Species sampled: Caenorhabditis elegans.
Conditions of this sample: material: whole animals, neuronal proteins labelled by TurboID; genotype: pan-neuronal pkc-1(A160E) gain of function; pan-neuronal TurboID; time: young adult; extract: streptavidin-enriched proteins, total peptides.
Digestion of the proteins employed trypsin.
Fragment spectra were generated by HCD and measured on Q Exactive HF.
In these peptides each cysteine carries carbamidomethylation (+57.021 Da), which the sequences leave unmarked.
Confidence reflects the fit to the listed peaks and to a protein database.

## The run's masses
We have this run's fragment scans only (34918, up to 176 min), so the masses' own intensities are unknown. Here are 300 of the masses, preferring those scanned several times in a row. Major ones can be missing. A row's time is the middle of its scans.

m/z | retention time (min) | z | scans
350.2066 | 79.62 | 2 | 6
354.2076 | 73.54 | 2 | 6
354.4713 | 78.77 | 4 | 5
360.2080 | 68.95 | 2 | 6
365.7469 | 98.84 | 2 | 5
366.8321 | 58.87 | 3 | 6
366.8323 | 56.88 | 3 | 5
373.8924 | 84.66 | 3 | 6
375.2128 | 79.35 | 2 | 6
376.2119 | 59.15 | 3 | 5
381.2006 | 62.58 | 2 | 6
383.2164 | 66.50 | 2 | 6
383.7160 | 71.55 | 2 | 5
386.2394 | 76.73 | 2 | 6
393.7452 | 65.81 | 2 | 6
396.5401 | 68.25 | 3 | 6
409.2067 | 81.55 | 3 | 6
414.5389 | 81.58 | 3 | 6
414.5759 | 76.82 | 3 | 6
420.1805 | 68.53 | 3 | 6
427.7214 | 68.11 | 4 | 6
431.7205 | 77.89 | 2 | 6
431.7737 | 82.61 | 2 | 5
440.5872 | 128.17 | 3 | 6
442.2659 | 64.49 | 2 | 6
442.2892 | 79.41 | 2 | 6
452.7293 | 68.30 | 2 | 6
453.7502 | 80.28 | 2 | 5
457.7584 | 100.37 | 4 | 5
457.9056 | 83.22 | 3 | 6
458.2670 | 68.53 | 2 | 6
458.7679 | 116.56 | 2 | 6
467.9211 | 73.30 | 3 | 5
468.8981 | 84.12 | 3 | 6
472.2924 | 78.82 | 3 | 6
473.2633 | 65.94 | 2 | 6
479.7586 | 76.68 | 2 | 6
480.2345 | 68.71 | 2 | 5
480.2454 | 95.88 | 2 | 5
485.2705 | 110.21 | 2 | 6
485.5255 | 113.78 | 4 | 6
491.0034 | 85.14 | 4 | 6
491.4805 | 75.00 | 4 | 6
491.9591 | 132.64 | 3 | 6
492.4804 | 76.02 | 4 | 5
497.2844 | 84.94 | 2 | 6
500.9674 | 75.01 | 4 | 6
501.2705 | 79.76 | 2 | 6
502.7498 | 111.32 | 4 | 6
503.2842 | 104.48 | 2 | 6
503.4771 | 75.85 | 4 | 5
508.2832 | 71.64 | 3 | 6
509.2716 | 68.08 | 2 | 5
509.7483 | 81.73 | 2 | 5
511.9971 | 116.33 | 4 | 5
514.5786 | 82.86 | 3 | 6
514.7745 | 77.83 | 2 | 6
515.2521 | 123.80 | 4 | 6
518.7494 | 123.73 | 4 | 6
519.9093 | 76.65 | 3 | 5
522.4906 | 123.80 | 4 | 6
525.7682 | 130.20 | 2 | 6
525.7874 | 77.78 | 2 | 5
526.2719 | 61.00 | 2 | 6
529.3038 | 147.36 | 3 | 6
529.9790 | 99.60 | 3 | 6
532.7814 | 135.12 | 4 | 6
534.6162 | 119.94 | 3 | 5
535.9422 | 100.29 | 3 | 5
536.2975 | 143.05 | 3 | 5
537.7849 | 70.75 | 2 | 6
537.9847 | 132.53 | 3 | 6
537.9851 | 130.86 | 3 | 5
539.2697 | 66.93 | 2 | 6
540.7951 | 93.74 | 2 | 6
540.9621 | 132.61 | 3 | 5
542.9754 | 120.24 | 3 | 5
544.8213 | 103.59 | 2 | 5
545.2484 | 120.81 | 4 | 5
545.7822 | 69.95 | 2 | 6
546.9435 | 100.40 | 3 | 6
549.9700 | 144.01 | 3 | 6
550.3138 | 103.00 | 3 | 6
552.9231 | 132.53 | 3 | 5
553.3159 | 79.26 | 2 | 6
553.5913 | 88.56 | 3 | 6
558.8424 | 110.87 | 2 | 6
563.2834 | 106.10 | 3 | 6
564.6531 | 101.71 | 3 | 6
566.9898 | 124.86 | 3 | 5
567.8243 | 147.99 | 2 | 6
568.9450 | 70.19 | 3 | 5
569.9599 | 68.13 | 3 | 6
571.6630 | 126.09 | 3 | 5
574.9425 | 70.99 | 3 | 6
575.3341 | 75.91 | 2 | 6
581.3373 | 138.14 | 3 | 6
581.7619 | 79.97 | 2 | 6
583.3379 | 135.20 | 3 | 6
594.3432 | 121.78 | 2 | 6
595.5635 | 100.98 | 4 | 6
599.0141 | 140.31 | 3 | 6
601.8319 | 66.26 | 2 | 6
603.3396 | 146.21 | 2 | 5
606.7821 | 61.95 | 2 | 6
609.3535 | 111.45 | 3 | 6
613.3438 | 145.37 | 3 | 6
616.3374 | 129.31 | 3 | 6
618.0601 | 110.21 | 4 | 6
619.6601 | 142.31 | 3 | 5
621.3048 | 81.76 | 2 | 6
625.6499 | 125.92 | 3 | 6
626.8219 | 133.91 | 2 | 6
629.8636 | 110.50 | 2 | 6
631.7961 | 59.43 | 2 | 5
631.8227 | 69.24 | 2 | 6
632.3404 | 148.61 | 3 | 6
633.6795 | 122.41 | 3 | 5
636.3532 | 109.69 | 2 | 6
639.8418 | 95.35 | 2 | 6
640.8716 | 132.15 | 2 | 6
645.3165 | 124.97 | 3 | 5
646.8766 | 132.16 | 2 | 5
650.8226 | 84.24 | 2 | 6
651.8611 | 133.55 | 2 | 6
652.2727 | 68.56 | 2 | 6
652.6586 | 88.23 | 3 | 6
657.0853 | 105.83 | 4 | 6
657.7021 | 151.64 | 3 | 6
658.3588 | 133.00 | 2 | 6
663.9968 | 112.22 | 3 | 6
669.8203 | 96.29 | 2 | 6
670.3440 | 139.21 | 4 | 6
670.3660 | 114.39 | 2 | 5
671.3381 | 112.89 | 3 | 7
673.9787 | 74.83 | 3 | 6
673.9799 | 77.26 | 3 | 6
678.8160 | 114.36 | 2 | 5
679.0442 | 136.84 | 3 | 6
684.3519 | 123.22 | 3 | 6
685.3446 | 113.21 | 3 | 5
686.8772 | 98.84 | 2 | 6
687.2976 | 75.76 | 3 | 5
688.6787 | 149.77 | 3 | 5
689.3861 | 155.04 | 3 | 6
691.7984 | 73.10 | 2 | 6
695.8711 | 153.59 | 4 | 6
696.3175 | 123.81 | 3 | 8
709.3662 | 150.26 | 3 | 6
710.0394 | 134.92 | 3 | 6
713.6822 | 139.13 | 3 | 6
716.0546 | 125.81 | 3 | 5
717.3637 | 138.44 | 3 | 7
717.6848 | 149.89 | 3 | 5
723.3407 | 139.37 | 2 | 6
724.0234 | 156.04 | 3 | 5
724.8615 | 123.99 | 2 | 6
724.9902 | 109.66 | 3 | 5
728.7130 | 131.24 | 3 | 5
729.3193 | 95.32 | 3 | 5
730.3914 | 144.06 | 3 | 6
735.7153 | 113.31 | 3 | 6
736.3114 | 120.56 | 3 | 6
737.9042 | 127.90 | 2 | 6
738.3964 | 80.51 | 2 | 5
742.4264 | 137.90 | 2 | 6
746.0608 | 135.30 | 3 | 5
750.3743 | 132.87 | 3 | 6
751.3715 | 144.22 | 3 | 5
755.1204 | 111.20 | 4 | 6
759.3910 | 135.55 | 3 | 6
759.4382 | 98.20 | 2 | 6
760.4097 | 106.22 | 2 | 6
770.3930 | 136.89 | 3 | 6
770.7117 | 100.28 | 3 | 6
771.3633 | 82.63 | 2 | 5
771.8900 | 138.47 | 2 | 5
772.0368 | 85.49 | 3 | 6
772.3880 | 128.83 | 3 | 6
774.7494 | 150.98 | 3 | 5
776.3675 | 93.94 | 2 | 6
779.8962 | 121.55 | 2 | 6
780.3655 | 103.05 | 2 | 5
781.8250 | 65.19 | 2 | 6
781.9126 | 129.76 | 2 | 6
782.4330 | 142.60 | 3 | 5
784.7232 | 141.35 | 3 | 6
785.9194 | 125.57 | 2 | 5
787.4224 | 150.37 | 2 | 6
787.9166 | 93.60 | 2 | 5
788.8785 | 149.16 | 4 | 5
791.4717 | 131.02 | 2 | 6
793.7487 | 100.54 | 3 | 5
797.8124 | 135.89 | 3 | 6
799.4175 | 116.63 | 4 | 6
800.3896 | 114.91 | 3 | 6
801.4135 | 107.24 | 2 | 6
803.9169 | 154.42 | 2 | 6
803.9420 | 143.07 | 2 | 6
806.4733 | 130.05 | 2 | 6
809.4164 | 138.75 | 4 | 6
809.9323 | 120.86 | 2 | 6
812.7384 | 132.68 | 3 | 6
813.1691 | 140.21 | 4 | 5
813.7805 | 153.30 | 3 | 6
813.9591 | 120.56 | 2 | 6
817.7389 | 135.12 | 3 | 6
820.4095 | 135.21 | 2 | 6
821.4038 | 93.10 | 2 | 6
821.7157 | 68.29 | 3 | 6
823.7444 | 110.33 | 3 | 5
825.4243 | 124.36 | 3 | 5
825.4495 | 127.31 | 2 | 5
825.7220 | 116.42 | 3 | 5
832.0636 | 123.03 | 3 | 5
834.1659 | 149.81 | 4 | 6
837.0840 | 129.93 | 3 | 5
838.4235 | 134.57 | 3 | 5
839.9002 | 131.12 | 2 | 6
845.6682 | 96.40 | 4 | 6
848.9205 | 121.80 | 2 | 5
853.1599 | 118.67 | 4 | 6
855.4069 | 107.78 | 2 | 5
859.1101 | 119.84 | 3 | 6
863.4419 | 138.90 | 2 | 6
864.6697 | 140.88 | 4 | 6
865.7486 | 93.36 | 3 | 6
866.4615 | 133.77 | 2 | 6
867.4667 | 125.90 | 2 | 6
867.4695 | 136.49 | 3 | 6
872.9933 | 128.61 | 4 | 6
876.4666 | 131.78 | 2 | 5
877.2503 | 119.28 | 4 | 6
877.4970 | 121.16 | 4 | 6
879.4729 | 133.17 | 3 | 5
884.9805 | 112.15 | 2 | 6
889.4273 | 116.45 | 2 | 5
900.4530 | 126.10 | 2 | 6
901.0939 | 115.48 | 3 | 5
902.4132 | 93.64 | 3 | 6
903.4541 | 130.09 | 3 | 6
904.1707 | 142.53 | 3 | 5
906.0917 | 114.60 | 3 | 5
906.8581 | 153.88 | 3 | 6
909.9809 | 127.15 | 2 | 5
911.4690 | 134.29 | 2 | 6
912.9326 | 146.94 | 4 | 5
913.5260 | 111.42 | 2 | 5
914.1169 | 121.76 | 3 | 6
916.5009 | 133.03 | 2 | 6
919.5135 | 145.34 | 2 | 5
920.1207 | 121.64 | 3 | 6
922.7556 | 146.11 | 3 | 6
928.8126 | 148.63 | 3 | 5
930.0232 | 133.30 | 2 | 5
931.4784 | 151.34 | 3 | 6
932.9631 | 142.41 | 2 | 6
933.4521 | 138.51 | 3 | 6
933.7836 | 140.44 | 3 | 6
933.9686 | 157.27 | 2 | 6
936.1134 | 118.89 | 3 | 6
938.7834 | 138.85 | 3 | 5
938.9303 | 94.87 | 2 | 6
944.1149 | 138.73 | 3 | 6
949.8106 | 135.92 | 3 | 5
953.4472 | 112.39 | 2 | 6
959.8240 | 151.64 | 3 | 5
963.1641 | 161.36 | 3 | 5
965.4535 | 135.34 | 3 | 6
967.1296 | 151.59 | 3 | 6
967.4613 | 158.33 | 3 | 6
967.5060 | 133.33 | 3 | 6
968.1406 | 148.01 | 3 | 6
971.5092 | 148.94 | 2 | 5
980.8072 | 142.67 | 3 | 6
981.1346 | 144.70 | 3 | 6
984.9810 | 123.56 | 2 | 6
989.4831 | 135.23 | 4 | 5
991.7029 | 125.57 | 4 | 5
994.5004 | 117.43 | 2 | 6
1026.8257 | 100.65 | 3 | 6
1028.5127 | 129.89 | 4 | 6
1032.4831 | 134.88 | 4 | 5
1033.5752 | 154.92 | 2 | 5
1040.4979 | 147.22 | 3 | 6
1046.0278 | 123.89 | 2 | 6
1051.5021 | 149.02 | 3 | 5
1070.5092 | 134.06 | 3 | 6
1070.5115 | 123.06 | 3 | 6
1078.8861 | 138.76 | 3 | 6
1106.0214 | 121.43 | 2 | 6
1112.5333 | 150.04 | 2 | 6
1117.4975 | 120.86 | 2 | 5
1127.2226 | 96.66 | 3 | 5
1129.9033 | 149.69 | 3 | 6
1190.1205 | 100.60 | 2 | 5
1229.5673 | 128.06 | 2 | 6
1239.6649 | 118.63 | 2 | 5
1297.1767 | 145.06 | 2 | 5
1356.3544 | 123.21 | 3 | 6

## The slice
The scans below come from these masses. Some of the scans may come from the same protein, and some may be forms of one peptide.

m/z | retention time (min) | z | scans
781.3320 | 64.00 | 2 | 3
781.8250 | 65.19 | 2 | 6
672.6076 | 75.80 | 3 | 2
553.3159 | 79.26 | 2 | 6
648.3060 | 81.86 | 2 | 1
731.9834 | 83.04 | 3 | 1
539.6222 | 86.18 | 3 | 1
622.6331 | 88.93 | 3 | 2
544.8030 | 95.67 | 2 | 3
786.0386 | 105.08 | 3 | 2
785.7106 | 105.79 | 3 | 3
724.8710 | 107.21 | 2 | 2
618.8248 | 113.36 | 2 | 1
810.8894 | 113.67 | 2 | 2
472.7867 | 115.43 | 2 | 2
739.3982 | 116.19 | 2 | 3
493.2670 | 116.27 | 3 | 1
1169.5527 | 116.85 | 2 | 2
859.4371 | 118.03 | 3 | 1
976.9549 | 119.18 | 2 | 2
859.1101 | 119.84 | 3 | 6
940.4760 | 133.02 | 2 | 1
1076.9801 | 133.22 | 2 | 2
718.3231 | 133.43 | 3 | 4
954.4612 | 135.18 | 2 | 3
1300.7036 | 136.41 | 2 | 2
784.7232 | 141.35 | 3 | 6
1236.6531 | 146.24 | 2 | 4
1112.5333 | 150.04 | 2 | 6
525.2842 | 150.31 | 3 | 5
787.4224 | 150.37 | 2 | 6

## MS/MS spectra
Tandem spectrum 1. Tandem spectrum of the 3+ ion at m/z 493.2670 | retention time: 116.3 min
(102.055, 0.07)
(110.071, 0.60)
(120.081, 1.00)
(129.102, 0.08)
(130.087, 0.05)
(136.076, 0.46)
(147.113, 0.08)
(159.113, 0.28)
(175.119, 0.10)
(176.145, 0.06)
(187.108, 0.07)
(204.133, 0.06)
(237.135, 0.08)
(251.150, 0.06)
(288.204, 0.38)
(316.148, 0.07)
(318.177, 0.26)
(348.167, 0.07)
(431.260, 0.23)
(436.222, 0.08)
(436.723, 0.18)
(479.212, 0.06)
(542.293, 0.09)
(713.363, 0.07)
Marked peaks:
ion	m/z
imm E	102.055
y1-H2O	129.102
y1-NH3	130.087
imm Y	136.076
y1	147.113
a2	159.113
b2	187.108
y2	204.133
b3	316.148
y4	318.177
y5	431.260
b4	479.212
y6-NH3	542.293
Match: SVEYVLDLQLGGGK [secure, 99%]
Protein: Aspartic protease 1 (asp-1, G5EEI4)

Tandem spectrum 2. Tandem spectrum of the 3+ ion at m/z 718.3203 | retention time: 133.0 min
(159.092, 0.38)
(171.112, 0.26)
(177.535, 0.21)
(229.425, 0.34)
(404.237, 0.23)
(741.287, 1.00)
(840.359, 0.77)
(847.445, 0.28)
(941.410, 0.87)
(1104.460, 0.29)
Marked peaks:
ion	m/z
imm W	159.092
b2	171.112
y6	741.287
y7	840.359
y8	941.410
y9	1104.460
Match: AVFDWSTELYTVDCSTMK [probable, 90%]
Protein: Aspartic protease 1 (asp-1, G5EEI4)

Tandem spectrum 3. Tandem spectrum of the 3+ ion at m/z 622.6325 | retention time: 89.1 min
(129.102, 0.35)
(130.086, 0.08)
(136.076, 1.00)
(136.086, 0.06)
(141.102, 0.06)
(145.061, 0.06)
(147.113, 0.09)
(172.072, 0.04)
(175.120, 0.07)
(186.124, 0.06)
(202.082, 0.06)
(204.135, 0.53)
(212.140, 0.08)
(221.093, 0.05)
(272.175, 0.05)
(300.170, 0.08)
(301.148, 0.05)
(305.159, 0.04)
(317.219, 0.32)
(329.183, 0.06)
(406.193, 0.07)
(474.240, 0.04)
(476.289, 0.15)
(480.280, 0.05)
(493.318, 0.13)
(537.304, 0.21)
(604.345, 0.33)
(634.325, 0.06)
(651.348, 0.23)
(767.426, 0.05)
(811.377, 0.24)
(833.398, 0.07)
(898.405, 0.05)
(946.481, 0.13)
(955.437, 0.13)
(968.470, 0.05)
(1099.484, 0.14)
Marked peaks:
ion	m/z
y1-H2O	129.102
y1-NH3	130.086
imm Y	136.076
internal GS	145.061
y1	147.113
internal NG	172.072
y2-H2O	186.124
internal GSG	202.082
y2	204.135
internal YG	221.093
y3	317.219
internal SIQ	329.183
y7++	406.193
b4	476.289
y4	480.280
y5	537.304
b5	604.345
y6-NH3	634.325
y6	651.348
y7	811.377
y8	898.405
y9	955.437
y11	1099.484
Match: KFSIQYGSGSCNGYLGK [secure, 99%]
Protein: Aspartic protease 1 (asp-1, G5EEI4)

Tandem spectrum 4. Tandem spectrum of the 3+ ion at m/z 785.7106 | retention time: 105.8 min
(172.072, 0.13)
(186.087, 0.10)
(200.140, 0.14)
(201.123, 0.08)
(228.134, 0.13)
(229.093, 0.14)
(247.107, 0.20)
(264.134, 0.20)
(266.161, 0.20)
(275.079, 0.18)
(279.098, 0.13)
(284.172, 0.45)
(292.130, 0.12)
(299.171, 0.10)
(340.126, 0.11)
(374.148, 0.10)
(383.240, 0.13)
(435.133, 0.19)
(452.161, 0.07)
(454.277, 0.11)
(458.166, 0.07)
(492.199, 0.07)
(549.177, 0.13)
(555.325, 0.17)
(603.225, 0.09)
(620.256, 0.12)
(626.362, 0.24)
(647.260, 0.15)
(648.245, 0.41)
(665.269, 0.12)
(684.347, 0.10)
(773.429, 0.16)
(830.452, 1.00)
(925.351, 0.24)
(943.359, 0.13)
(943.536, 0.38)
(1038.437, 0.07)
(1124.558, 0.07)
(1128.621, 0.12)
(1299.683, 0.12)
Marked peaks:
ion	m/z
internal GN	172.072
internal GQ	186.087
internal GNG	229.093
a2	264.134
y2-H2O	266.161
internal CN	275.079
internal YD	279.098
y2	284.172
b2	292.130
internal GQI	299.171
internal CNV	374.148
y3	383.240
b3-NH3	435.133
b3	452.161
y4	454.277
b4-NH3	549.177
y5	555.325
y6	626.362
b5-H2O	647.260
b5-NH3	648.245
b5	665.269
y7	773.429
y8	830.452
b7-H2O	925.351
b7	943.359
y9	943.536
b8-H2O	1038.437
y11	1128.621
y13	1299.683
Match: QYCNVYDIGNGQIGFATAVHK [secure, 99%]
Protein: Aspartic protease 1 (asp-1, G5EEI4)

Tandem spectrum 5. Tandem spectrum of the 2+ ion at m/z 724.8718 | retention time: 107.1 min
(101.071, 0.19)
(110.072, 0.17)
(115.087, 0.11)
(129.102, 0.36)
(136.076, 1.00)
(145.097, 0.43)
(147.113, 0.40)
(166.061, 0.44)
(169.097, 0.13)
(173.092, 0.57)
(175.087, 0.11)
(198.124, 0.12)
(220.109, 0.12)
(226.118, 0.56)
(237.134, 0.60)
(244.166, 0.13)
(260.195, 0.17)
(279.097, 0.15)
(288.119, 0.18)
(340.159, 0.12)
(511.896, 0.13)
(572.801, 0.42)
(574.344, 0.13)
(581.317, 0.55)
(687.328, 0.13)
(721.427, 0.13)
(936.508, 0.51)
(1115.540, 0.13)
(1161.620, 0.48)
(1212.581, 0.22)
Marked peaks:
ion	m/z
imm Q	101.071
y1-H2O	129.102
a2	145.097
y1	147.113
b2	173.092
internal PQ-CO	198.124
internal PQ	226.118
y2	260.195
b3	288.119
internal PQN	340.159
y10-NH3++	572.801
y10++	581.317
y6	721.427
y8	936.508
y10	1161.620
Match: TADPQNTFSNLLK [secure, 99%]
Protein: Prion-like-(Q/N-rich)-domain-bearing protein (pqn-27, O02238)

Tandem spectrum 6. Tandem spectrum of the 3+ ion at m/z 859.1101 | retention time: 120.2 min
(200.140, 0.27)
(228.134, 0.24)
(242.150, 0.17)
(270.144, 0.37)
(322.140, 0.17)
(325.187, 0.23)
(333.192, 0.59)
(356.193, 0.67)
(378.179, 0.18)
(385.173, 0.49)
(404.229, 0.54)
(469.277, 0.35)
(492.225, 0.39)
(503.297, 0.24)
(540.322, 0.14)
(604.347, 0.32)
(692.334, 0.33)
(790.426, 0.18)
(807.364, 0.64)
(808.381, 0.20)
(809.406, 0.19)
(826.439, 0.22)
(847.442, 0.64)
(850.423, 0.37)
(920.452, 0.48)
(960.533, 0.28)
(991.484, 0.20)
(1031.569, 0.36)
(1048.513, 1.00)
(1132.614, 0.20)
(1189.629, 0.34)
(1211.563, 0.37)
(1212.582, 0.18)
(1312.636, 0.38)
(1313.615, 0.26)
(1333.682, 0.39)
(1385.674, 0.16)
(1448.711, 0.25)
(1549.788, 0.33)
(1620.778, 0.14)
Marked peaks:
ion	m/z
a2	200.140
b2	228.134
internal LQ	242.150
internal TYG	322.140
internal PGGL	325.187
b3	356.193
y3	378.179
b4	469.277
y4	492.225
b5	540.322
y6	692.334
y7	807.364
b8-NH3	809.406
b8	826.439
y8	920.452
y9	991.484
y10	1048.513
b12-H2O	1132.614
y11	1211.563
y12	1312.636
Match: NLQIAQGTPGGLITYGAIDTVNCAK [secure, 99%]
Protein: Aspartic protease 1 (asp-1, G5EEI4)

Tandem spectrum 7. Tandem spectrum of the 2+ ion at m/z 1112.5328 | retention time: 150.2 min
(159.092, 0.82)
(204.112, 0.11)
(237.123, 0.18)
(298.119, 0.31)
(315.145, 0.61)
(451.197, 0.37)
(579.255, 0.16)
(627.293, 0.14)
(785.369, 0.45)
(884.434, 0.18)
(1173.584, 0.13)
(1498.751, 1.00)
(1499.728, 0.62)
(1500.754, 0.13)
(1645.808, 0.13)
Marked peaks:
ion	m/z
imm W	159.092
a2	237.123
internal WQ	315.145
b3	451.197
b4	579.255
y5	627.293
y7	785.369
y8	884.434
y11	1173.584
y14	1498.751
y15	1645.808
Match: TYWQFPLDAFAVGTYSETK [probable, 90%]
Protein: Aspartic protease 1 (asp-1, G5EEI4)

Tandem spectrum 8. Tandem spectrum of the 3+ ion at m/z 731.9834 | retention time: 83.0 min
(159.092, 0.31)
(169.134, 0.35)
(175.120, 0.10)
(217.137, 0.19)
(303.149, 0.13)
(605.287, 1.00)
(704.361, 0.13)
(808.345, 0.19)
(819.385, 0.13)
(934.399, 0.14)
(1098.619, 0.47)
Marked peaks:
ion	m/z
y1	175.120
a2	217.137
y5++	303.149
y5	605.287
y6	704.361
y7	819.385
y8	934.399
Match: LMEKENEQEEDDVPMAMR [probable, 90%]
Protein: JNK-interacting protein (unc-16, P34609)

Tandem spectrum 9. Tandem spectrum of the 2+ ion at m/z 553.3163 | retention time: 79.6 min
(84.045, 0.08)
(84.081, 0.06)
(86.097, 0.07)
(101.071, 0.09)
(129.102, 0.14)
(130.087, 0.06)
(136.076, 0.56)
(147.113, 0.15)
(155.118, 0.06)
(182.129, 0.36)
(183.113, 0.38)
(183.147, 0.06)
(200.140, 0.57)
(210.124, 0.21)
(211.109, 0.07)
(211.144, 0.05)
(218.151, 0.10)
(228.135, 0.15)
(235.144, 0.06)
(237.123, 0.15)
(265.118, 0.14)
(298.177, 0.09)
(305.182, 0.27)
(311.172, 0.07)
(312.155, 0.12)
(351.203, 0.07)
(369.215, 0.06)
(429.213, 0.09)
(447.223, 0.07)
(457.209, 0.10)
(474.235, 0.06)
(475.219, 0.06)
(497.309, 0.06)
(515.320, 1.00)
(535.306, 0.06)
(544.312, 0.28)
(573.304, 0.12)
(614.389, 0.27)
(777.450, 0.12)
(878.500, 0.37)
Marked peaks:
ion	m/z
imm Q-NH3	84.045
imm K-NH3	84.081
imm L/I	86.097
a1	101.071
y1-H2O	129.102
y1-NH3	130.087
imm Y	136.076
y1	147.113
internal PL-CO	183.147
a2	200.140
b2-H2O	210.124
b2-NH3	211.109
internal PL	211.144
y2	218.151
b2	228.135
internal TY-CO	237.123
internal TY	265.118
internal PLS	298.177
y3	305.182
b3-H2O	311.172
b3-NH3	312.155
internal PLSA	369.215
b4-H2O	474.235
b4-NH3	475.219
y5-H2O	497.309
y5	515.320
prec-H2O++	544.312
b5-H2O	573.304
y6	614.389
y7	777.450
y8	878.500
Match: QVTYVPLSAK [secure, 99%]
Protein: Aspartic protease 1 (asp-1, G5EEI4)

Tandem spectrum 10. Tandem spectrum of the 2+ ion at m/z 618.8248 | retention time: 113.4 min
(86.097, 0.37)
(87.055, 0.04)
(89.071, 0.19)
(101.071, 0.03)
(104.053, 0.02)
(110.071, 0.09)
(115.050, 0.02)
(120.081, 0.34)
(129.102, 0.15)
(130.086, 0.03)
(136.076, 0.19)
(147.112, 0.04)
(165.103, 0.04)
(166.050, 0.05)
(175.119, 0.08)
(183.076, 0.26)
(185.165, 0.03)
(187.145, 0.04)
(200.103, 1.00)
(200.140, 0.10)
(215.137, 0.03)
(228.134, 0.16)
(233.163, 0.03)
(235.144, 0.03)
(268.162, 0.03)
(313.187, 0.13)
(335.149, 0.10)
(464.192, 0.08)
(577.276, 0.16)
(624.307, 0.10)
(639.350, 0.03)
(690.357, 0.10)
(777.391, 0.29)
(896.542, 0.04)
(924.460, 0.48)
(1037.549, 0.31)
Marked peaks:
ion	m/z
imm L/I	86.097
imm Q	101.071
imm F	120.081
y1	175.119
b2-NH3	183.076
b2	200.103
b3	313.187
y2	335.149
y3	464.192
y4	577.276
y5	690.357
y6	777.391
y7	924.460
y8	1037.549
Match: AQIFSLIECR [secure, 99%]
Protein: Prion-like-(Q/N-rich)-domain-bearing protein (pqn-27, O02238)

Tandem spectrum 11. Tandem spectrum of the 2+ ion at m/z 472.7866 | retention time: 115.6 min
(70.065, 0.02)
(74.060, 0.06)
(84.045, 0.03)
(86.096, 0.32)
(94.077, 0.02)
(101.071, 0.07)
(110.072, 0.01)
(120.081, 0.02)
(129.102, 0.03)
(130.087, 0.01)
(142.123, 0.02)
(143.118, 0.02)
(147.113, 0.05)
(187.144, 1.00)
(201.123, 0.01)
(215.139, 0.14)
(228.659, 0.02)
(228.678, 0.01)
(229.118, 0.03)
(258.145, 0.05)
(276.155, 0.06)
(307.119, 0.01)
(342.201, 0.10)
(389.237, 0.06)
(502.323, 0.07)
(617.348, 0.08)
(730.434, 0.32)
Marked peaks:
ion	m/z
a1	74.060
imm E-H2O	84.045
imm L/I	86.096
y1-H2O	129.102
y1-NH3	130.087
y1	147.113
a2	187.144
internal LD-CO	201.123
b2	215.139
internal LD	229.118
y2-H2O	258.145
y2	276.155
internal ILD	342.201
y3	389.237
y4	502.323
y5	617.348
y6	730.434
Match: TILDILEK [secure, 99%]
Protein: Leucine--tRNA ligase (lars-1, Q09996)

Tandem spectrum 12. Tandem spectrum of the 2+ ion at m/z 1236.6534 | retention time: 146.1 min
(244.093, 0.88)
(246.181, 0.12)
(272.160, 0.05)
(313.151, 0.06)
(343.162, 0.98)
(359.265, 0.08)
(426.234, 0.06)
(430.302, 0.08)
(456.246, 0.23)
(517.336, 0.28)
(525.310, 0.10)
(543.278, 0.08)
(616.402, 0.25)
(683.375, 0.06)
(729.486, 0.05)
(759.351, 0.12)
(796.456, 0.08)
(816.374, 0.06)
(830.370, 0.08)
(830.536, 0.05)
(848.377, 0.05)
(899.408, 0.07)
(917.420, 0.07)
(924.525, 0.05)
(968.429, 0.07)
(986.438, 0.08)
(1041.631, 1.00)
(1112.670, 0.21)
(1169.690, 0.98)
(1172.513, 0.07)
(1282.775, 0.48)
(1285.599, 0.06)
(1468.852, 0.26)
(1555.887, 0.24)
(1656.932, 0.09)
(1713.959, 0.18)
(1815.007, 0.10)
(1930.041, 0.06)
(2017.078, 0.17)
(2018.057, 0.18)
Marked peaks:
ion	m/z
b2	244.093
y2	246.181
internal SAI	272.160
internal PNT	313.151
b3	343.162
y3	359.265
internal PNTI	426.234
y4	430.302
b4	456.246
y5	517.336
b5	543.278
y6	616.402
y7	729.486
b7	759.351
b8	816.374
y8	830.536
b9-H2O	899.408
b9	917.420
b10-H2O	986.438
y10	1041.631
y11	1112.670
y12	1169.690
b11-H2O	1172.513
y13	1282.775
b12-H2O	1285.599
y14	1468.852
y15	1555.887
y16	1656.932
y17	1713.959
y18	1815.007
y19	1930.041
y20	2017.078
Match: DQVISDTGTSWLGAPNTIVSAIVK [secure, 99%]
Protein: Aspartic protease 1 (asp-1, G5EEI4)

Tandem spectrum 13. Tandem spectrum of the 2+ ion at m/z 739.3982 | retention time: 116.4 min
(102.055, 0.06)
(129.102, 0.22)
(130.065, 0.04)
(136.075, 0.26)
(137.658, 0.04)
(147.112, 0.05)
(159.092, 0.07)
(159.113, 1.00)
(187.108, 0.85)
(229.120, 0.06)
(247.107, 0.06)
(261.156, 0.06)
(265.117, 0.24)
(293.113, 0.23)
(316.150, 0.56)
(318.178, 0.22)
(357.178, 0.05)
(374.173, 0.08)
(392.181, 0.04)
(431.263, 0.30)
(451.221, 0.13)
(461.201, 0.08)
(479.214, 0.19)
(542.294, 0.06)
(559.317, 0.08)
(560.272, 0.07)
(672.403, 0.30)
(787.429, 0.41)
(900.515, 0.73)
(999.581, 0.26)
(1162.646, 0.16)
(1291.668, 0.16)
Same neutral mass as scan 1, at another charge and at about the same time. The peaks in common include that scan's b2, b3, b4, y1, y4 and y5.
Marked peaks:
ion	m/z
imm E	102.055
y1-H2O	129.102
imm Y	136.075
y1	147.112
a2	159.113
b2	187.108
internal VE	229.120
y3	261.156
internal EY-CO	265.117
internal EY	293.113
b3	316.150
y4	318.178
internal DLQ	357.178
internal VEY-H2O	374.173
internal VEY	392.181
y5	431.263
a4	451.221
b4-H2O	461.201
b4	479.214
y6-NH3	542.294
y6	559.317
b5-H2O	560.272
y7	672.403
y8	787.429
y9	900.515
y10	999.581
y11	1162.646
Match: SVEYVLDLQLGGGK [secure, 99%]
Protein: Aspartic protease 1 (asp-1, G5EEI4)

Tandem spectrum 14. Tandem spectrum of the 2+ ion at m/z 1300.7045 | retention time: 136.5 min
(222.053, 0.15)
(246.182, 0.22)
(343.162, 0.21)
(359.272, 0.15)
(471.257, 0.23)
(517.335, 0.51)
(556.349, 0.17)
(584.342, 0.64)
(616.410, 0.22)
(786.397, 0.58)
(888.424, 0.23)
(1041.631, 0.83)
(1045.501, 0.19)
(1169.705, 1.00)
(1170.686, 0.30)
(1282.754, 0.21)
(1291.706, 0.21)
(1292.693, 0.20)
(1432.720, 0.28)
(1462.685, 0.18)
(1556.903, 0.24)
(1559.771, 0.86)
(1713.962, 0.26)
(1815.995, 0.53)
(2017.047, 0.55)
Relative to scan 12, the neutral mass is about 128.10 Da heavier. Recurring here: scan 12's y3, y5, y6, y10, y12, y13, y17 and y20. Shifted by that mass: that scan's b3 to 471.257 (b4 here), b4 to 584.342 (b5 here), b9 to 1045.501 (b10 here).
Marked peaks:
ion	m/z
y2	246.182
internal DQV	343.162
y3	359.272
b4	471.257
y5	517.335
a5	556.349
b5	584.342
y6	616.410
b7	786.397
y10	1041.631
b10	1045.501
y12	1169.705
y13	1282.754
prec-H2O++	1291.706
b15	1559.771
y17	1713.962
y20	2017.047
Match: KDQVISDTGTSWLGAPNTIVSAIVK [secure, 99%]
Protein: Aspartic protease 1 (asp-1, G5EEI4)

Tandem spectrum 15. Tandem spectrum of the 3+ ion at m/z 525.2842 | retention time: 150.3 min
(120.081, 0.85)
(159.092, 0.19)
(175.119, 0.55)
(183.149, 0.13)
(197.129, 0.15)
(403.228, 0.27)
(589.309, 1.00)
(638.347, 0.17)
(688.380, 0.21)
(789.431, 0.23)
Marked peaks:
ion	m/z
imm F	120.081
imm W	159.092
y1	175.119
y3	403.228
y4	589.309
b6	638.347
y5	688.380
y6	789.431
Match: QLDAPLFTVWLDR [secure, 99%]
Protein: Aspartic protease 1 (asp-1, G5EEI4)

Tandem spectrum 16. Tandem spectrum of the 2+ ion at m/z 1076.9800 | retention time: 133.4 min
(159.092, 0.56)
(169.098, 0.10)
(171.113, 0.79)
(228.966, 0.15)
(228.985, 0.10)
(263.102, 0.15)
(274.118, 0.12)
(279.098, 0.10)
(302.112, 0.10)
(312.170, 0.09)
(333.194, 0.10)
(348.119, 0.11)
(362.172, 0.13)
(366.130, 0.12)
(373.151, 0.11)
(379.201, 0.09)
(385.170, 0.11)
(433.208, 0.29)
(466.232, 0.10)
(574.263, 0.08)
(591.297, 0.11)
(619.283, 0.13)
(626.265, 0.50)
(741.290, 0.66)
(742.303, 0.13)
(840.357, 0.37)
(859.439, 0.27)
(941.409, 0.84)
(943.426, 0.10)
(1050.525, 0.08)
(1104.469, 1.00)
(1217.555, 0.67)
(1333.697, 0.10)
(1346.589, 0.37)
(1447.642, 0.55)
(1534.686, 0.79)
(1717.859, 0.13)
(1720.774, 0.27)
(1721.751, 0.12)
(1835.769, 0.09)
The same neutral mass as scan 2, at another charge and at about the same time. Recurring here: that scan's b2, y6, y7, y8 and y9.
Marked peaks:
ion	m/z
imm W	159.092
b2	171.113
internal FD	263.102
internal WS	274.118
internal DW	302.112
y3-NH3	362.172
y3	379.201
b4	433.208
y4	466.232
b5	619.283
y5	626.265
y6	741.290
y7	840.357
y8	941.409
y9	1104.469
y10	1217.555
y11	1346.589
y12	1447.642
y13	1534.686
y15	1835.769
Match: AVFDWSTELYTVDCSTMK [secure, 99%]
Protein: Aspartic protease 1 (asp-1, G5EEI4)

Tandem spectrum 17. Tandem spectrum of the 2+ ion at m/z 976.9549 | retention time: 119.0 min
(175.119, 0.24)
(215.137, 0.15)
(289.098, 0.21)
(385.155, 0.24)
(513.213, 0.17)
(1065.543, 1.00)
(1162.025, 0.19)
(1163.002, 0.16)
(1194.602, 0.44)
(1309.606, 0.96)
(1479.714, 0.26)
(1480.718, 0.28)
Marked peaks:
ion	m/z
y1	175.119
a2	215.137
internal CAG	289.098
b3-H2O	385.155
b5-H2O	513.213
y9	1065.543
y10	1194.602
y11	1309.606
y13	1479.714
y13 13C	1480.718
Match: ELCAGIDEPMSESLVFR [probable, 90%]
Protein: Leucine--tRNA ligase (lars-1, Q09996)

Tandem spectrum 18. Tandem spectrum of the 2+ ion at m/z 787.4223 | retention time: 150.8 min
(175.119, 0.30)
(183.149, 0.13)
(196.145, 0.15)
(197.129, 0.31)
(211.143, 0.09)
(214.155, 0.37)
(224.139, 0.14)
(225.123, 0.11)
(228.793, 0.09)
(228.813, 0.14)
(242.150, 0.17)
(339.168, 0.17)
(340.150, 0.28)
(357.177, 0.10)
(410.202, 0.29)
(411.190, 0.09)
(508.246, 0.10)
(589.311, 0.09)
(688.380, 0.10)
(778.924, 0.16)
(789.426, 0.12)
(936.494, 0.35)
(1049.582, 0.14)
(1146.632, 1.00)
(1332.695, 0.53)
Same neutral mass as scan 15, in a different charge state and at about the same time. The peaks in common include scan 15's y1, y4, y5 and y6.
Marked peaks:
ion	m/z
y1	175.119
internal PL-CO	183.149
internal PL	211.143
a2	214.155
b2-H2O	224.139
b2-NH3	225.123
b2	242.150
b3-H2O	339.168
b3-NH3	340.150
b3	357.177
b4-H2O	410.202
b4-NH3	411.190
b5-NH3	508.246
y4	589.311
y5	688.380
y6	789.426
y7	936.494
y8	1049.582
y9	1146.632
y11	1332.695
Match: QLDAPLFTVWLDR [secure, 99%]
Protein: Aspartic protease 1 (asp-1, G5EEI4)

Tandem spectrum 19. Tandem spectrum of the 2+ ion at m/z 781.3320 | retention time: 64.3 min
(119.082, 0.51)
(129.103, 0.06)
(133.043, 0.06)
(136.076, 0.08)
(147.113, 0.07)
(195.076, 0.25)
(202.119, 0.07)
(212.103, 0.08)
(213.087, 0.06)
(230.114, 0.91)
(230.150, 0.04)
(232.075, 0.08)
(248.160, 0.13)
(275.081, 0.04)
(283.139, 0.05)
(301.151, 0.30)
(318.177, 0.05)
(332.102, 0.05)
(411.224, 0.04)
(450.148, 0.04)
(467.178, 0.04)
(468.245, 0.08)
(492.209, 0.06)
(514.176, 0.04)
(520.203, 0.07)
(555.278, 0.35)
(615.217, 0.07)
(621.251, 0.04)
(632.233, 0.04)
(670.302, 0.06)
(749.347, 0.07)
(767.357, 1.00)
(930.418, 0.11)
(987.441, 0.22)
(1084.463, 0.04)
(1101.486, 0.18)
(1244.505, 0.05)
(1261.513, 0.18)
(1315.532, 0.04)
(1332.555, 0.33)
Marked peaks:
ion	m/z
y1-H2O	129.103
imm C(cam)	133.043
imm Y	136.076
y1	147.113
a2	202.119
b2-H2O	212.103
b2-NH3	213.087
b2	230.114
y2-H2O	230.150
internal AC	232.075
y2	248.160
internal CN	275.081
b3-H2O	283.139
b3	301.151
internal CNG	332.102
y3	411.224
y4	468.245
internal PDSGY	520.203
y5	555.278
b6-NH3	615.217
internal PDSGYT	621.251
y6	670.302
y7-H2O	749.347
y7	767.357
y8	930.418
y9	987.441
y10-NH3	1084.463
y10	1101.486
y11	1261.513
y12-NH3	1315.532
y12	1332.555
Match: TQACNGYPDSGYTK [secure, 99%]
Protein: Aspartic protease 1 (asp-1, G5EEI4)

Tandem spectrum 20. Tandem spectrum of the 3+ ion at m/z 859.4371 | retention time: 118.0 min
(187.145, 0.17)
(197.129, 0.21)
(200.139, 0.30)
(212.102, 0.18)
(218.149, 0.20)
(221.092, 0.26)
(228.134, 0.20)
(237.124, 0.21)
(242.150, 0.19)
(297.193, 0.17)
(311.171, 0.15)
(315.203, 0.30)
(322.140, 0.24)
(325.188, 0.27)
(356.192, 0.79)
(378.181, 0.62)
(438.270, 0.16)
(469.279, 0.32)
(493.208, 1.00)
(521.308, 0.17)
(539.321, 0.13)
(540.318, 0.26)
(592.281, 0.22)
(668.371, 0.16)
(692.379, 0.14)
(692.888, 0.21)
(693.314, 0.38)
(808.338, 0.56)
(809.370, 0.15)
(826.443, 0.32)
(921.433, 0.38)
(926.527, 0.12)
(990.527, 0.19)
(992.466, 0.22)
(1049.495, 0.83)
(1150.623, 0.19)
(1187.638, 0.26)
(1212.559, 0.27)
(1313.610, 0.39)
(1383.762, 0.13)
Compared with scan 6, this peptide measures about 0.98 Da heavier. Shared peaks include scan 6's b2, b3, b4, b5, b8 and y3. Shifted by that mass: scan 6's y4 to 493.208, y6 to 693.314, y7 to 808.338, y8 to 921.433, y9 to 992.466.
Marked peaks:
ion	m/z
a2	200.139
internal PGG	212.102
y2	218.149
internal YG	221.092
b2	228.134
internal LQ	242.150
internal TYG	322.140
internal PGGL	325.188
b3	356.192
y3	378.181
internal PGGLI	438.270
b4	469.279
y4	493.208
internal PGGLIT	539.321
b5	540.318
y5	592.281
b6	668.371
y6	693.314
y7	808.338
b8	826.443
y8	921.433
y9	992.466
y10	1049.495
b12	1150.623
y11	1212.559
y12	1313.610
Match: NLQIAQGTPGGLITYGAIDTVN[Deamidated]CAK [secure, 99%]
Protein: Aspartic protease 1 (asp-1, G5EEI4)

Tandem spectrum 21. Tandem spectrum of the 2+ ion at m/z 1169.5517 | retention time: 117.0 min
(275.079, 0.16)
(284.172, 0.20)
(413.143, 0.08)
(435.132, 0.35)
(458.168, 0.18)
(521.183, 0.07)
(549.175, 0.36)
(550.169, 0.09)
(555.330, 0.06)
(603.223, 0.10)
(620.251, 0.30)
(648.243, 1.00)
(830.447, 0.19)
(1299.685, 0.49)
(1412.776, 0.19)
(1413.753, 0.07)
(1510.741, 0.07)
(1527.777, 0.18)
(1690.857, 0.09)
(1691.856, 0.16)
Against scan 4, the neutral mass is about 17.02 Da lighter. The peaks in common include that scan's y2, y5, y8 and y13. Moved by the same mass: scan 4's b3 to 435.132, b5 to 648.243.
Marked peaks:
ion	m/z
internal CN	275.079
y2	284.172
b3	435.132
a4	521.183
b4	549.175
y5	555.330
a5	620.251
b5	648.243
y8	830.447
y13	1299.685
y14	1412.776
y15-NH3	1510.741
y15	1527.777
y16	1690.857
y16 13C	1691.856
Match: [Gln->pyro-Glu]-QYCNVYDIGNGQIGFATAVHK [probable, 90%]
Protein: Aspartic protease 1 (asp-1, G5EEI4)

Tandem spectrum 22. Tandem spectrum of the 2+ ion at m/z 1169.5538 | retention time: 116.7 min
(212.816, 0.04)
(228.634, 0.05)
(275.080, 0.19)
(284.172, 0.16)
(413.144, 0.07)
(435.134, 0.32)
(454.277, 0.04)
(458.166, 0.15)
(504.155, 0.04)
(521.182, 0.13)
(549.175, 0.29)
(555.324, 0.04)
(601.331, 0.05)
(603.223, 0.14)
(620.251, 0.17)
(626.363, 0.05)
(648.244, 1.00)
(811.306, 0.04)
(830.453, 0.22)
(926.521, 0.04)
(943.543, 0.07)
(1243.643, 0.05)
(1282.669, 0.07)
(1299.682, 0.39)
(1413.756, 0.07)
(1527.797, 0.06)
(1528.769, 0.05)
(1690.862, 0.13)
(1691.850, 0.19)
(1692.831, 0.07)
The same precursor as scan 21 and at about the same time. Recurring here: scan 21's b4, b5, y2, y5, y8, y13, y15 and y16.
Marked peaks:
ion	m/z
internal CN	275.080
y2	284.172
b3	435.134
y4	454.277
a4	521.182
b4	549.175
y5	555.324
a5	620.251
y6	626.363
b5	648.244
b6	811.306
y8	830.453
y9-NH3	926.521
y9	943.543
y13-NH3	1282.669
y13	1299.682
y15	1527.797
y16	1690.862
Match: [Gln->pyro-Glu]-QYCNVYDIGNGQIGFATAVHK [secure, 99%]
Protein: Aspartic protease 1 (asp-1, G5EEI4)

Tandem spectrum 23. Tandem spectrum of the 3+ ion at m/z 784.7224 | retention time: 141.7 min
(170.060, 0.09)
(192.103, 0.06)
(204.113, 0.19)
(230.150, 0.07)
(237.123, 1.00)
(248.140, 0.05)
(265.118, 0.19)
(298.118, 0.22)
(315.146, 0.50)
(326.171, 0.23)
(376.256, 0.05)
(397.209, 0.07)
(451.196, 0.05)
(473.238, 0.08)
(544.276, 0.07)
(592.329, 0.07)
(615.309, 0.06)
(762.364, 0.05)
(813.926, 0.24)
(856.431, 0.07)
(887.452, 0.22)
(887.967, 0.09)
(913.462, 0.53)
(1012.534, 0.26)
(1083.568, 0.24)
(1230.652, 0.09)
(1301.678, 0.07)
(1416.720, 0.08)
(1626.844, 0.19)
Compared with scan 7, the neutral mass is about 128.09 Da heavier. The peaks in common include that scan's b3. Shifted by that mass: that scan's y7 to 913.462 (y8 here), y8 to 1012.534 (y9 here), y11 to 1301.678 (y12 here), y14 to 1626.844 (y15 here).
Marked peaks:
ion	m/z
internal TK	230.150
a2	237.123
b2	265.118
internal WQ	315.146
internal PLD	326.171
y3	376.256
internal PLDA	397.209
b3	451.196
internal FPLD	473.238
internal PLDAF	544.276
y5	592.329
y15++	813.926
y7	856.431
y16++	887.452
y8	913.462
y9	1012.534
y10	1083.568
y11	1230.652
y12	1301.678
y13	1416.720
y15	1626.844
Match: TYWQFPLDAFAVGTYSETKK [secure, 99%]
Protein: Aspartic protease 1 (asp-1, G5EEI4)

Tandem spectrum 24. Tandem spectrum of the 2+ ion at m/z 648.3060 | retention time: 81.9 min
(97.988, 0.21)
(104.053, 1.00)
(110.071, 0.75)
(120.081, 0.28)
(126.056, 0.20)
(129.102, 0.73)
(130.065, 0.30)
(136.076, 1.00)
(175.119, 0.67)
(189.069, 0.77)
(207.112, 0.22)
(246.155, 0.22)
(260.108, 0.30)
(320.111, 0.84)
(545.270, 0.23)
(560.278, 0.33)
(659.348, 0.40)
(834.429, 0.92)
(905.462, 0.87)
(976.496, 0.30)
Marked peaks:
ion	m/z
imm M	104.053
y1	175.119
b2	189.069
internal GMA	260.108
b3	320.111
y11-H2O++	545.270
y8	834.429
y9	905.462
y10	976.496
Match: MGMAASVDASSIR [probable, 90%]
Protein: JNK-interacting protein (unc-16, P34609)

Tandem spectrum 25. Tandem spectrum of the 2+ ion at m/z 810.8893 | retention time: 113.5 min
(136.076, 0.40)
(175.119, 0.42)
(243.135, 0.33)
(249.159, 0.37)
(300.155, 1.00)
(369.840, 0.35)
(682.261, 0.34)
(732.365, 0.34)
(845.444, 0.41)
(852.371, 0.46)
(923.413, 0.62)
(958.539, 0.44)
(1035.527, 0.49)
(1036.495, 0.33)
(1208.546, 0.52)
Marked peaks:
ion	m/z
y1	175.119
b2	243.135
b3	300.155
y5	682.261
y7	852.371
y8	923.413
y9	1036.495
y11	1208.546
Match: IEGLGDLAAVEMCSR [secure, 99%]
Protein: Leucine--tRNA ligase (lars-1, Q09996)

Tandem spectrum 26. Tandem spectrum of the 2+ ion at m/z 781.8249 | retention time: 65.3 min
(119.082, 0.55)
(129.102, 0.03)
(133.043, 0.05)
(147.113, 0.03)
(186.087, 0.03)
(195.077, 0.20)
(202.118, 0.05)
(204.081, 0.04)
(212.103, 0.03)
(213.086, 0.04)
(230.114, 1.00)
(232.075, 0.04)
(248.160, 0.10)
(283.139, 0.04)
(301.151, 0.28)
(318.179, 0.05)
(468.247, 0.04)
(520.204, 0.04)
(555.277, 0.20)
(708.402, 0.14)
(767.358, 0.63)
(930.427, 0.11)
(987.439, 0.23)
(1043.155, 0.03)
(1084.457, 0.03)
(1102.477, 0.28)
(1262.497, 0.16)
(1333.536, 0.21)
Relative to scan 19, the neutral mass is about 0.99 Da heavier. Shared peaks include scan 19's b3, y1, y2, y4, y5, y7, y8 and y9. Moved by the same mass: that scan's y10 to 1102.477, y11 to 1262.497, y12 to 1333.536.
Marked peaks:
ion	m/z
y1-H2O	129.102
imm C(cam)	133.043
y1	147.113
a2	202.118
internal AC-CO	204.081
b2-H2O	212.103
b2-NH3	213.086
b2	230.114
internal AC	232.075
y2	248.160
b3-H2O	283.139
b3	301.151
y4	468.247
internal PDSGY	520.204
y5	555.277
y7	767.358
y8	930.427
y9	987.439
y10-H2O	1084.457
y10	1102.477
y11	1262.497
y12	1333.536
Match: TQACN[Deamidated]GYPDSGYTK [secure, 99%]
Protein: Aspartic protease 1 (asp-1, G5EEI4)

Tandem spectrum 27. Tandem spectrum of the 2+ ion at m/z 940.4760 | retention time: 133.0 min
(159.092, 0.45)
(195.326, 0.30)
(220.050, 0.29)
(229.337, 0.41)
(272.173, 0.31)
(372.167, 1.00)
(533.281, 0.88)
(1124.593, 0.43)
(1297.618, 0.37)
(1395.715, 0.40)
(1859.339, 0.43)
Marked peaks:
ion	m/z
imm W	159.092
b3	372.167
y5	533.281
y10	1124.593
y13	1395.715
Match: GQWIVGDPIYFAPASMK [probable, 90%]
Protein: JNK-interacting protein (unc-16, P34609)

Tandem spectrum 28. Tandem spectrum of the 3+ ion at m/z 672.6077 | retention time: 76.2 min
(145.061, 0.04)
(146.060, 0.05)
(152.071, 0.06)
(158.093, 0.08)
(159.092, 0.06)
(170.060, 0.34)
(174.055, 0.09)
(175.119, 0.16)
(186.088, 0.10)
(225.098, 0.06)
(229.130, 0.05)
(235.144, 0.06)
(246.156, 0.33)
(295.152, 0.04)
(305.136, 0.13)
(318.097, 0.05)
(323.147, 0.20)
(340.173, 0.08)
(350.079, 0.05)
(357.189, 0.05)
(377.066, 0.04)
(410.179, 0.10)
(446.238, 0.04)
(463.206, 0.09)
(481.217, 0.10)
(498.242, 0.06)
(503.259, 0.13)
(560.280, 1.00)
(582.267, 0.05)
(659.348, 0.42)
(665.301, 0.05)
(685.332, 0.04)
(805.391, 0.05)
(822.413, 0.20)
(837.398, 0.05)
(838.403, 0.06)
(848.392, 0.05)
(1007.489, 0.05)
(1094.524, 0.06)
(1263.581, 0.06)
Marked peaks: no assignments
Match: no peptide assigned

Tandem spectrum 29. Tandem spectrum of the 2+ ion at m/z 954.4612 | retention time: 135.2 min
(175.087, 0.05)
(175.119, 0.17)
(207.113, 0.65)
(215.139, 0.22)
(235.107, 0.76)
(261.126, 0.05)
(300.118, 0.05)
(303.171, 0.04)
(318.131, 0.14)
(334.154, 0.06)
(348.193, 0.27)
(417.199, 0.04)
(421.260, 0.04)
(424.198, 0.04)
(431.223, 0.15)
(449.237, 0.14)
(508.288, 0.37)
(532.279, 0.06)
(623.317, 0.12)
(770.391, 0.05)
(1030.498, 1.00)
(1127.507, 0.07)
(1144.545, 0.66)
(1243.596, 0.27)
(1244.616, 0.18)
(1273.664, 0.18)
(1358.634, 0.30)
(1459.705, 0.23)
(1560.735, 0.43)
Marked peaks:
ion	m/z
y1	175.119
a2	207.113
internal IT	215.139
b2	235.107
internal TTD-H2O	300.118
internal TTD	318.131
b3	348.193
internal TTDV	417.199
y3	421.260
b4-H2O	431.223
b4	449.237
y4	508.288
b5-H2O	532.279
y5	623.317
y6	770.391
y8	1030.498
y9-NH3	1127.507
y9	1144.545
y10	1243.596
y11	1358.634
y12	1459.705
y13	1560.735
Match: SFITTDVNPYFDSFVR [secure, 99%]
Protein: Leucine--tRNA ligase (lars-1, Q09996)

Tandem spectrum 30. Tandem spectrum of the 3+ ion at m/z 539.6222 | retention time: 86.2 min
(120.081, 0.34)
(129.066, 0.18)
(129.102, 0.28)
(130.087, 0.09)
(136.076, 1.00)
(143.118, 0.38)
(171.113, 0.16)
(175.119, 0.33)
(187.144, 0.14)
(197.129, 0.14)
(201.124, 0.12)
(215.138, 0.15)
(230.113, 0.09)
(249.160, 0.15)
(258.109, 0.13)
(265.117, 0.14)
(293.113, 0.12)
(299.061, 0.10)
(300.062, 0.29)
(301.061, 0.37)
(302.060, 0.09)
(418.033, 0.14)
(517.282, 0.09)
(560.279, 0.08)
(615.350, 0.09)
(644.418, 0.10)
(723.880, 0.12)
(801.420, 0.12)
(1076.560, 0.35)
Marked peaks:
ion	m/z
a2	143.118
b2	171.113
y1	175.119
internal GAE	258.109
y13++	723.880
y9	1076.560
Match: VAGAELDTSEDLKLR [probable, 85%]
Protein: Prion-like-(Q/N-rich)-domain-bearing protein (pqn-27, O02238)

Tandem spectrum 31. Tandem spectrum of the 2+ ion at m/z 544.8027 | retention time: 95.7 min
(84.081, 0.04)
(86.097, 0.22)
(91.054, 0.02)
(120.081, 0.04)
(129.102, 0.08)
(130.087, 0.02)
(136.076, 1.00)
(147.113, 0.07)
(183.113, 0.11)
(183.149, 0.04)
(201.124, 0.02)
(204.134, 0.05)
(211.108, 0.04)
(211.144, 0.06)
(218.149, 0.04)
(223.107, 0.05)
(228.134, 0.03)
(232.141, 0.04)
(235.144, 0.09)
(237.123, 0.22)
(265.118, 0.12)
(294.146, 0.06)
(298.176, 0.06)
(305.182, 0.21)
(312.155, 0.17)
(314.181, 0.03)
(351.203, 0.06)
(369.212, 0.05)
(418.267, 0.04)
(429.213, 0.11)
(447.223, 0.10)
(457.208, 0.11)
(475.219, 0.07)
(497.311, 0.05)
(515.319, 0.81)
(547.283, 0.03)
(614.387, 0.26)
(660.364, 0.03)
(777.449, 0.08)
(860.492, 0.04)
Relative to scan 9, this peptide measures about 17.03 Da lighter. Shared peaks include scan 9's y1, y2, y3, y5, y6 and y7. Shifted by that mass: scan 9's b2 to 211.108.
Marked peaks:
ion	m/z
imm K-NH3	84.081
imm L/I	86.097
y1-H2O	129.102
y1-NH3	130.087
imm Y	136.076
y1	147.113
a2	183.113
internal PL-CO	183.149
y2-NH3	201.124
b2	211.108
internal PL	211.144
y2	218.149
internal TY-CO	237.123
internal TY	265.118
b3-H2O	294.146
internal PLS	298.176
y3	305.182
b3	312.155
internal PLSA	369.212
y4	418.267
a4	447.223
b4-H2O	457.208
b4	475.219
y5-H2O	497.311
y5	515.319
y6	614.387
y7	777.449
y8-H2O	860.492
Match: [Gln->pyro-Glu]-QVTYVPLSAK [secure, 99%]
Protein: Aspartic protease 1 (asp-1, G5EEI4)

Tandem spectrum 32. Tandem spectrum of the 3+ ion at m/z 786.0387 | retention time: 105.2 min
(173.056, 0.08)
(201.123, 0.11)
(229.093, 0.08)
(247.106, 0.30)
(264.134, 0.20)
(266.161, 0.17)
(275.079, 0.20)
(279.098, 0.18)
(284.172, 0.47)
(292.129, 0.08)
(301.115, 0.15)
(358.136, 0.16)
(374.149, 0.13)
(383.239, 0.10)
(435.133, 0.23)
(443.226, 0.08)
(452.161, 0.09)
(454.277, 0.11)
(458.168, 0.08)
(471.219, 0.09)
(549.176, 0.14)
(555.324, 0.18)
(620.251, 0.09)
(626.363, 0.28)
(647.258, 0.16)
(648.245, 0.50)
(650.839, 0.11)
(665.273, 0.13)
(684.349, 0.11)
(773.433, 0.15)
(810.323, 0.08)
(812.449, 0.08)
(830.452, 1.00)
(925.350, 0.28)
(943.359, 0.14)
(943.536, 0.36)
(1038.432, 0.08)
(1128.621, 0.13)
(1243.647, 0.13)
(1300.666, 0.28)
Compared with scan 4, the neutral mass is about 0.98 Da heavier. Recurring here: that scan's y3, y4, y5, y6, y7, y8, y9 and y11. Moved by the same mass: that scan's y13 to 1300.666.
Marked peaks:
ion	m/z
internal GN[Deamidated]	173.056
a2	264.134
y2-H2O	266.161
internal CN	275.079
internal YD	279.098
y2	284.172
b2	292.129
internal N[Deamidated]GQ	301.115
internal GN[Deamidated]GQ	358.136
internal CNV	374.149
y3	383.239
b3-NH3	435.133
b3	452.161
y4	454.277
b4-NH3	549.176
y5	555.324
y6	626.363
b5-H2O	647.258
b5-NH3	648.245
y13++	650.839
b5	665.273
y7	773.433
b6-H2O	810.323
y8-H2O	812.449
y8	830.452
b7-H2O	925.350
b7	943.359
y9	943.536
b8-H2O	1038.432
y11	1128.621
y12	1243.647
y13	1300.666
Match: QYCNVYDIGN[Deamidated]GQIGFATAVHK [secure, 98%]
Protein: Aspartic protease 1 (asp-1, G5EEI4)

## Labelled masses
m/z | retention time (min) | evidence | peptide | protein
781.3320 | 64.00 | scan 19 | TQACNGYPDSGYTK | asp-1
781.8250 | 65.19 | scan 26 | TQACN[Deamidated]GYPDSGYTK | asp-1
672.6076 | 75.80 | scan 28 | unlabelled | -
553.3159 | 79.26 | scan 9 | QVTYVPLSAK | asp-1
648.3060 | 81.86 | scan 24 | MGMAASVDASSIR | unc-16
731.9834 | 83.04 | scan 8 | LMEKENEQEEDDVPMAMR | unc-16
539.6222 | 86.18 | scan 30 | VAGAELDTSEDLKLR | pqn-27
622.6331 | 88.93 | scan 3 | KFSIQYGSGSCNGYLGK | asp-1
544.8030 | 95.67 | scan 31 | [Gln->pyro-Glu]-QVTYVPLSAK | asp-1
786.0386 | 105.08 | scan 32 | QYCNVYDIGN[Deamidated]GQIGFATAVHK | asp-1
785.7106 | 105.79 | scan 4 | QYCNVYDIGNGQIGFATAVHK | asp-1
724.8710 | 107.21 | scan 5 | TADPQNTFSNLLK | pqn-27
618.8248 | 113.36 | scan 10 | AQIFSLIECR | pqn-27
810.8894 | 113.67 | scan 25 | IEGLGDLAAVEMCSR | lars-1
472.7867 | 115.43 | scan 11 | TILDILEK | lars-1
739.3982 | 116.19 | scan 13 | SVEYVLDLQLGGGK | asp-1
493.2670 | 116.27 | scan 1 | SVEYVLDLQLGGGK | asp-1
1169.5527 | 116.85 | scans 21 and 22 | [Gln->pyro-Glu]-QYCNVYDIGNGQIGFATAVHK | asp-1
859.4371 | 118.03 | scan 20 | NLQIAQGTPGGLITYGAIDTVN[Deamidated]CAK | asp-1
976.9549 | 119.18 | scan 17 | ELCAGIDEPMSESLVFR | lars-1
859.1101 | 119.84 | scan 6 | NLQIAQGTPGGLITYGAIDTVNCAK | asp-1
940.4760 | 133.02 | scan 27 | GQWIVGDPIYFAPASMK | unc-16
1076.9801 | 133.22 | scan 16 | AVFDWSTELYTVDCSTMK | asp-1
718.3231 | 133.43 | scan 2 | AVFDWSTELYTVDCSTMK | asp-1
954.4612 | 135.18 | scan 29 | SFITTDVNPYFDSFVR | lars-1
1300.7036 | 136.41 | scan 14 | KDQVISDTGTSWLGAPNTIVSAIVK | asp-1
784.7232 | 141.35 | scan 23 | TYWQFPLDAFAVGTYSETKK | asp-1
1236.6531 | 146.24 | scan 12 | DQVISDTGTSWLGAPNTIVSAIVK | asp-1
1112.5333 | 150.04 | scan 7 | TYWQFPLDAFAVGTYSETK | asp-1
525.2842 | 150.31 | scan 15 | QLDAPLFTVWLDR | asp-1
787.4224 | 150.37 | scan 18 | QLDAPLFTVWLDR | asp-1

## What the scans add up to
- Scans 1, 2, 3, 4, 6, 7, 9, 12, 13, 14, 15, 16, 18, 19, 20, 21, 22, 23, 26, 31 and 32: 12 peptides of Aspartic protease 1 (asp-1, G5EEI4). These scans cover residues 101-114, 131-147, 205-296, 300-317, 335-348 and 374-394 of its 396 residues.
- Scans 5, 10 and 30: 3 peptides of Prion-like-(Q/N-rich)-domain-bearing protein (pqn-27, O02238). These scans cover residues 263-275, 363-377 and 401-410 of its 534 residues.
- Scans 8, 24 and 27: 3 peptides of JNK-interacting protein (unc-16, P34609). These scans cover residues 220-232, 439-456 and 630-646 of its 1190 residues.
- Scans 11, 17, 25 and 29: 4 peptides of Leucine--tRNA ligase (lars-1, Q09996). These scans cover residues 201-216, 435-449, 840-856 and 954-961 of its 1186 residues.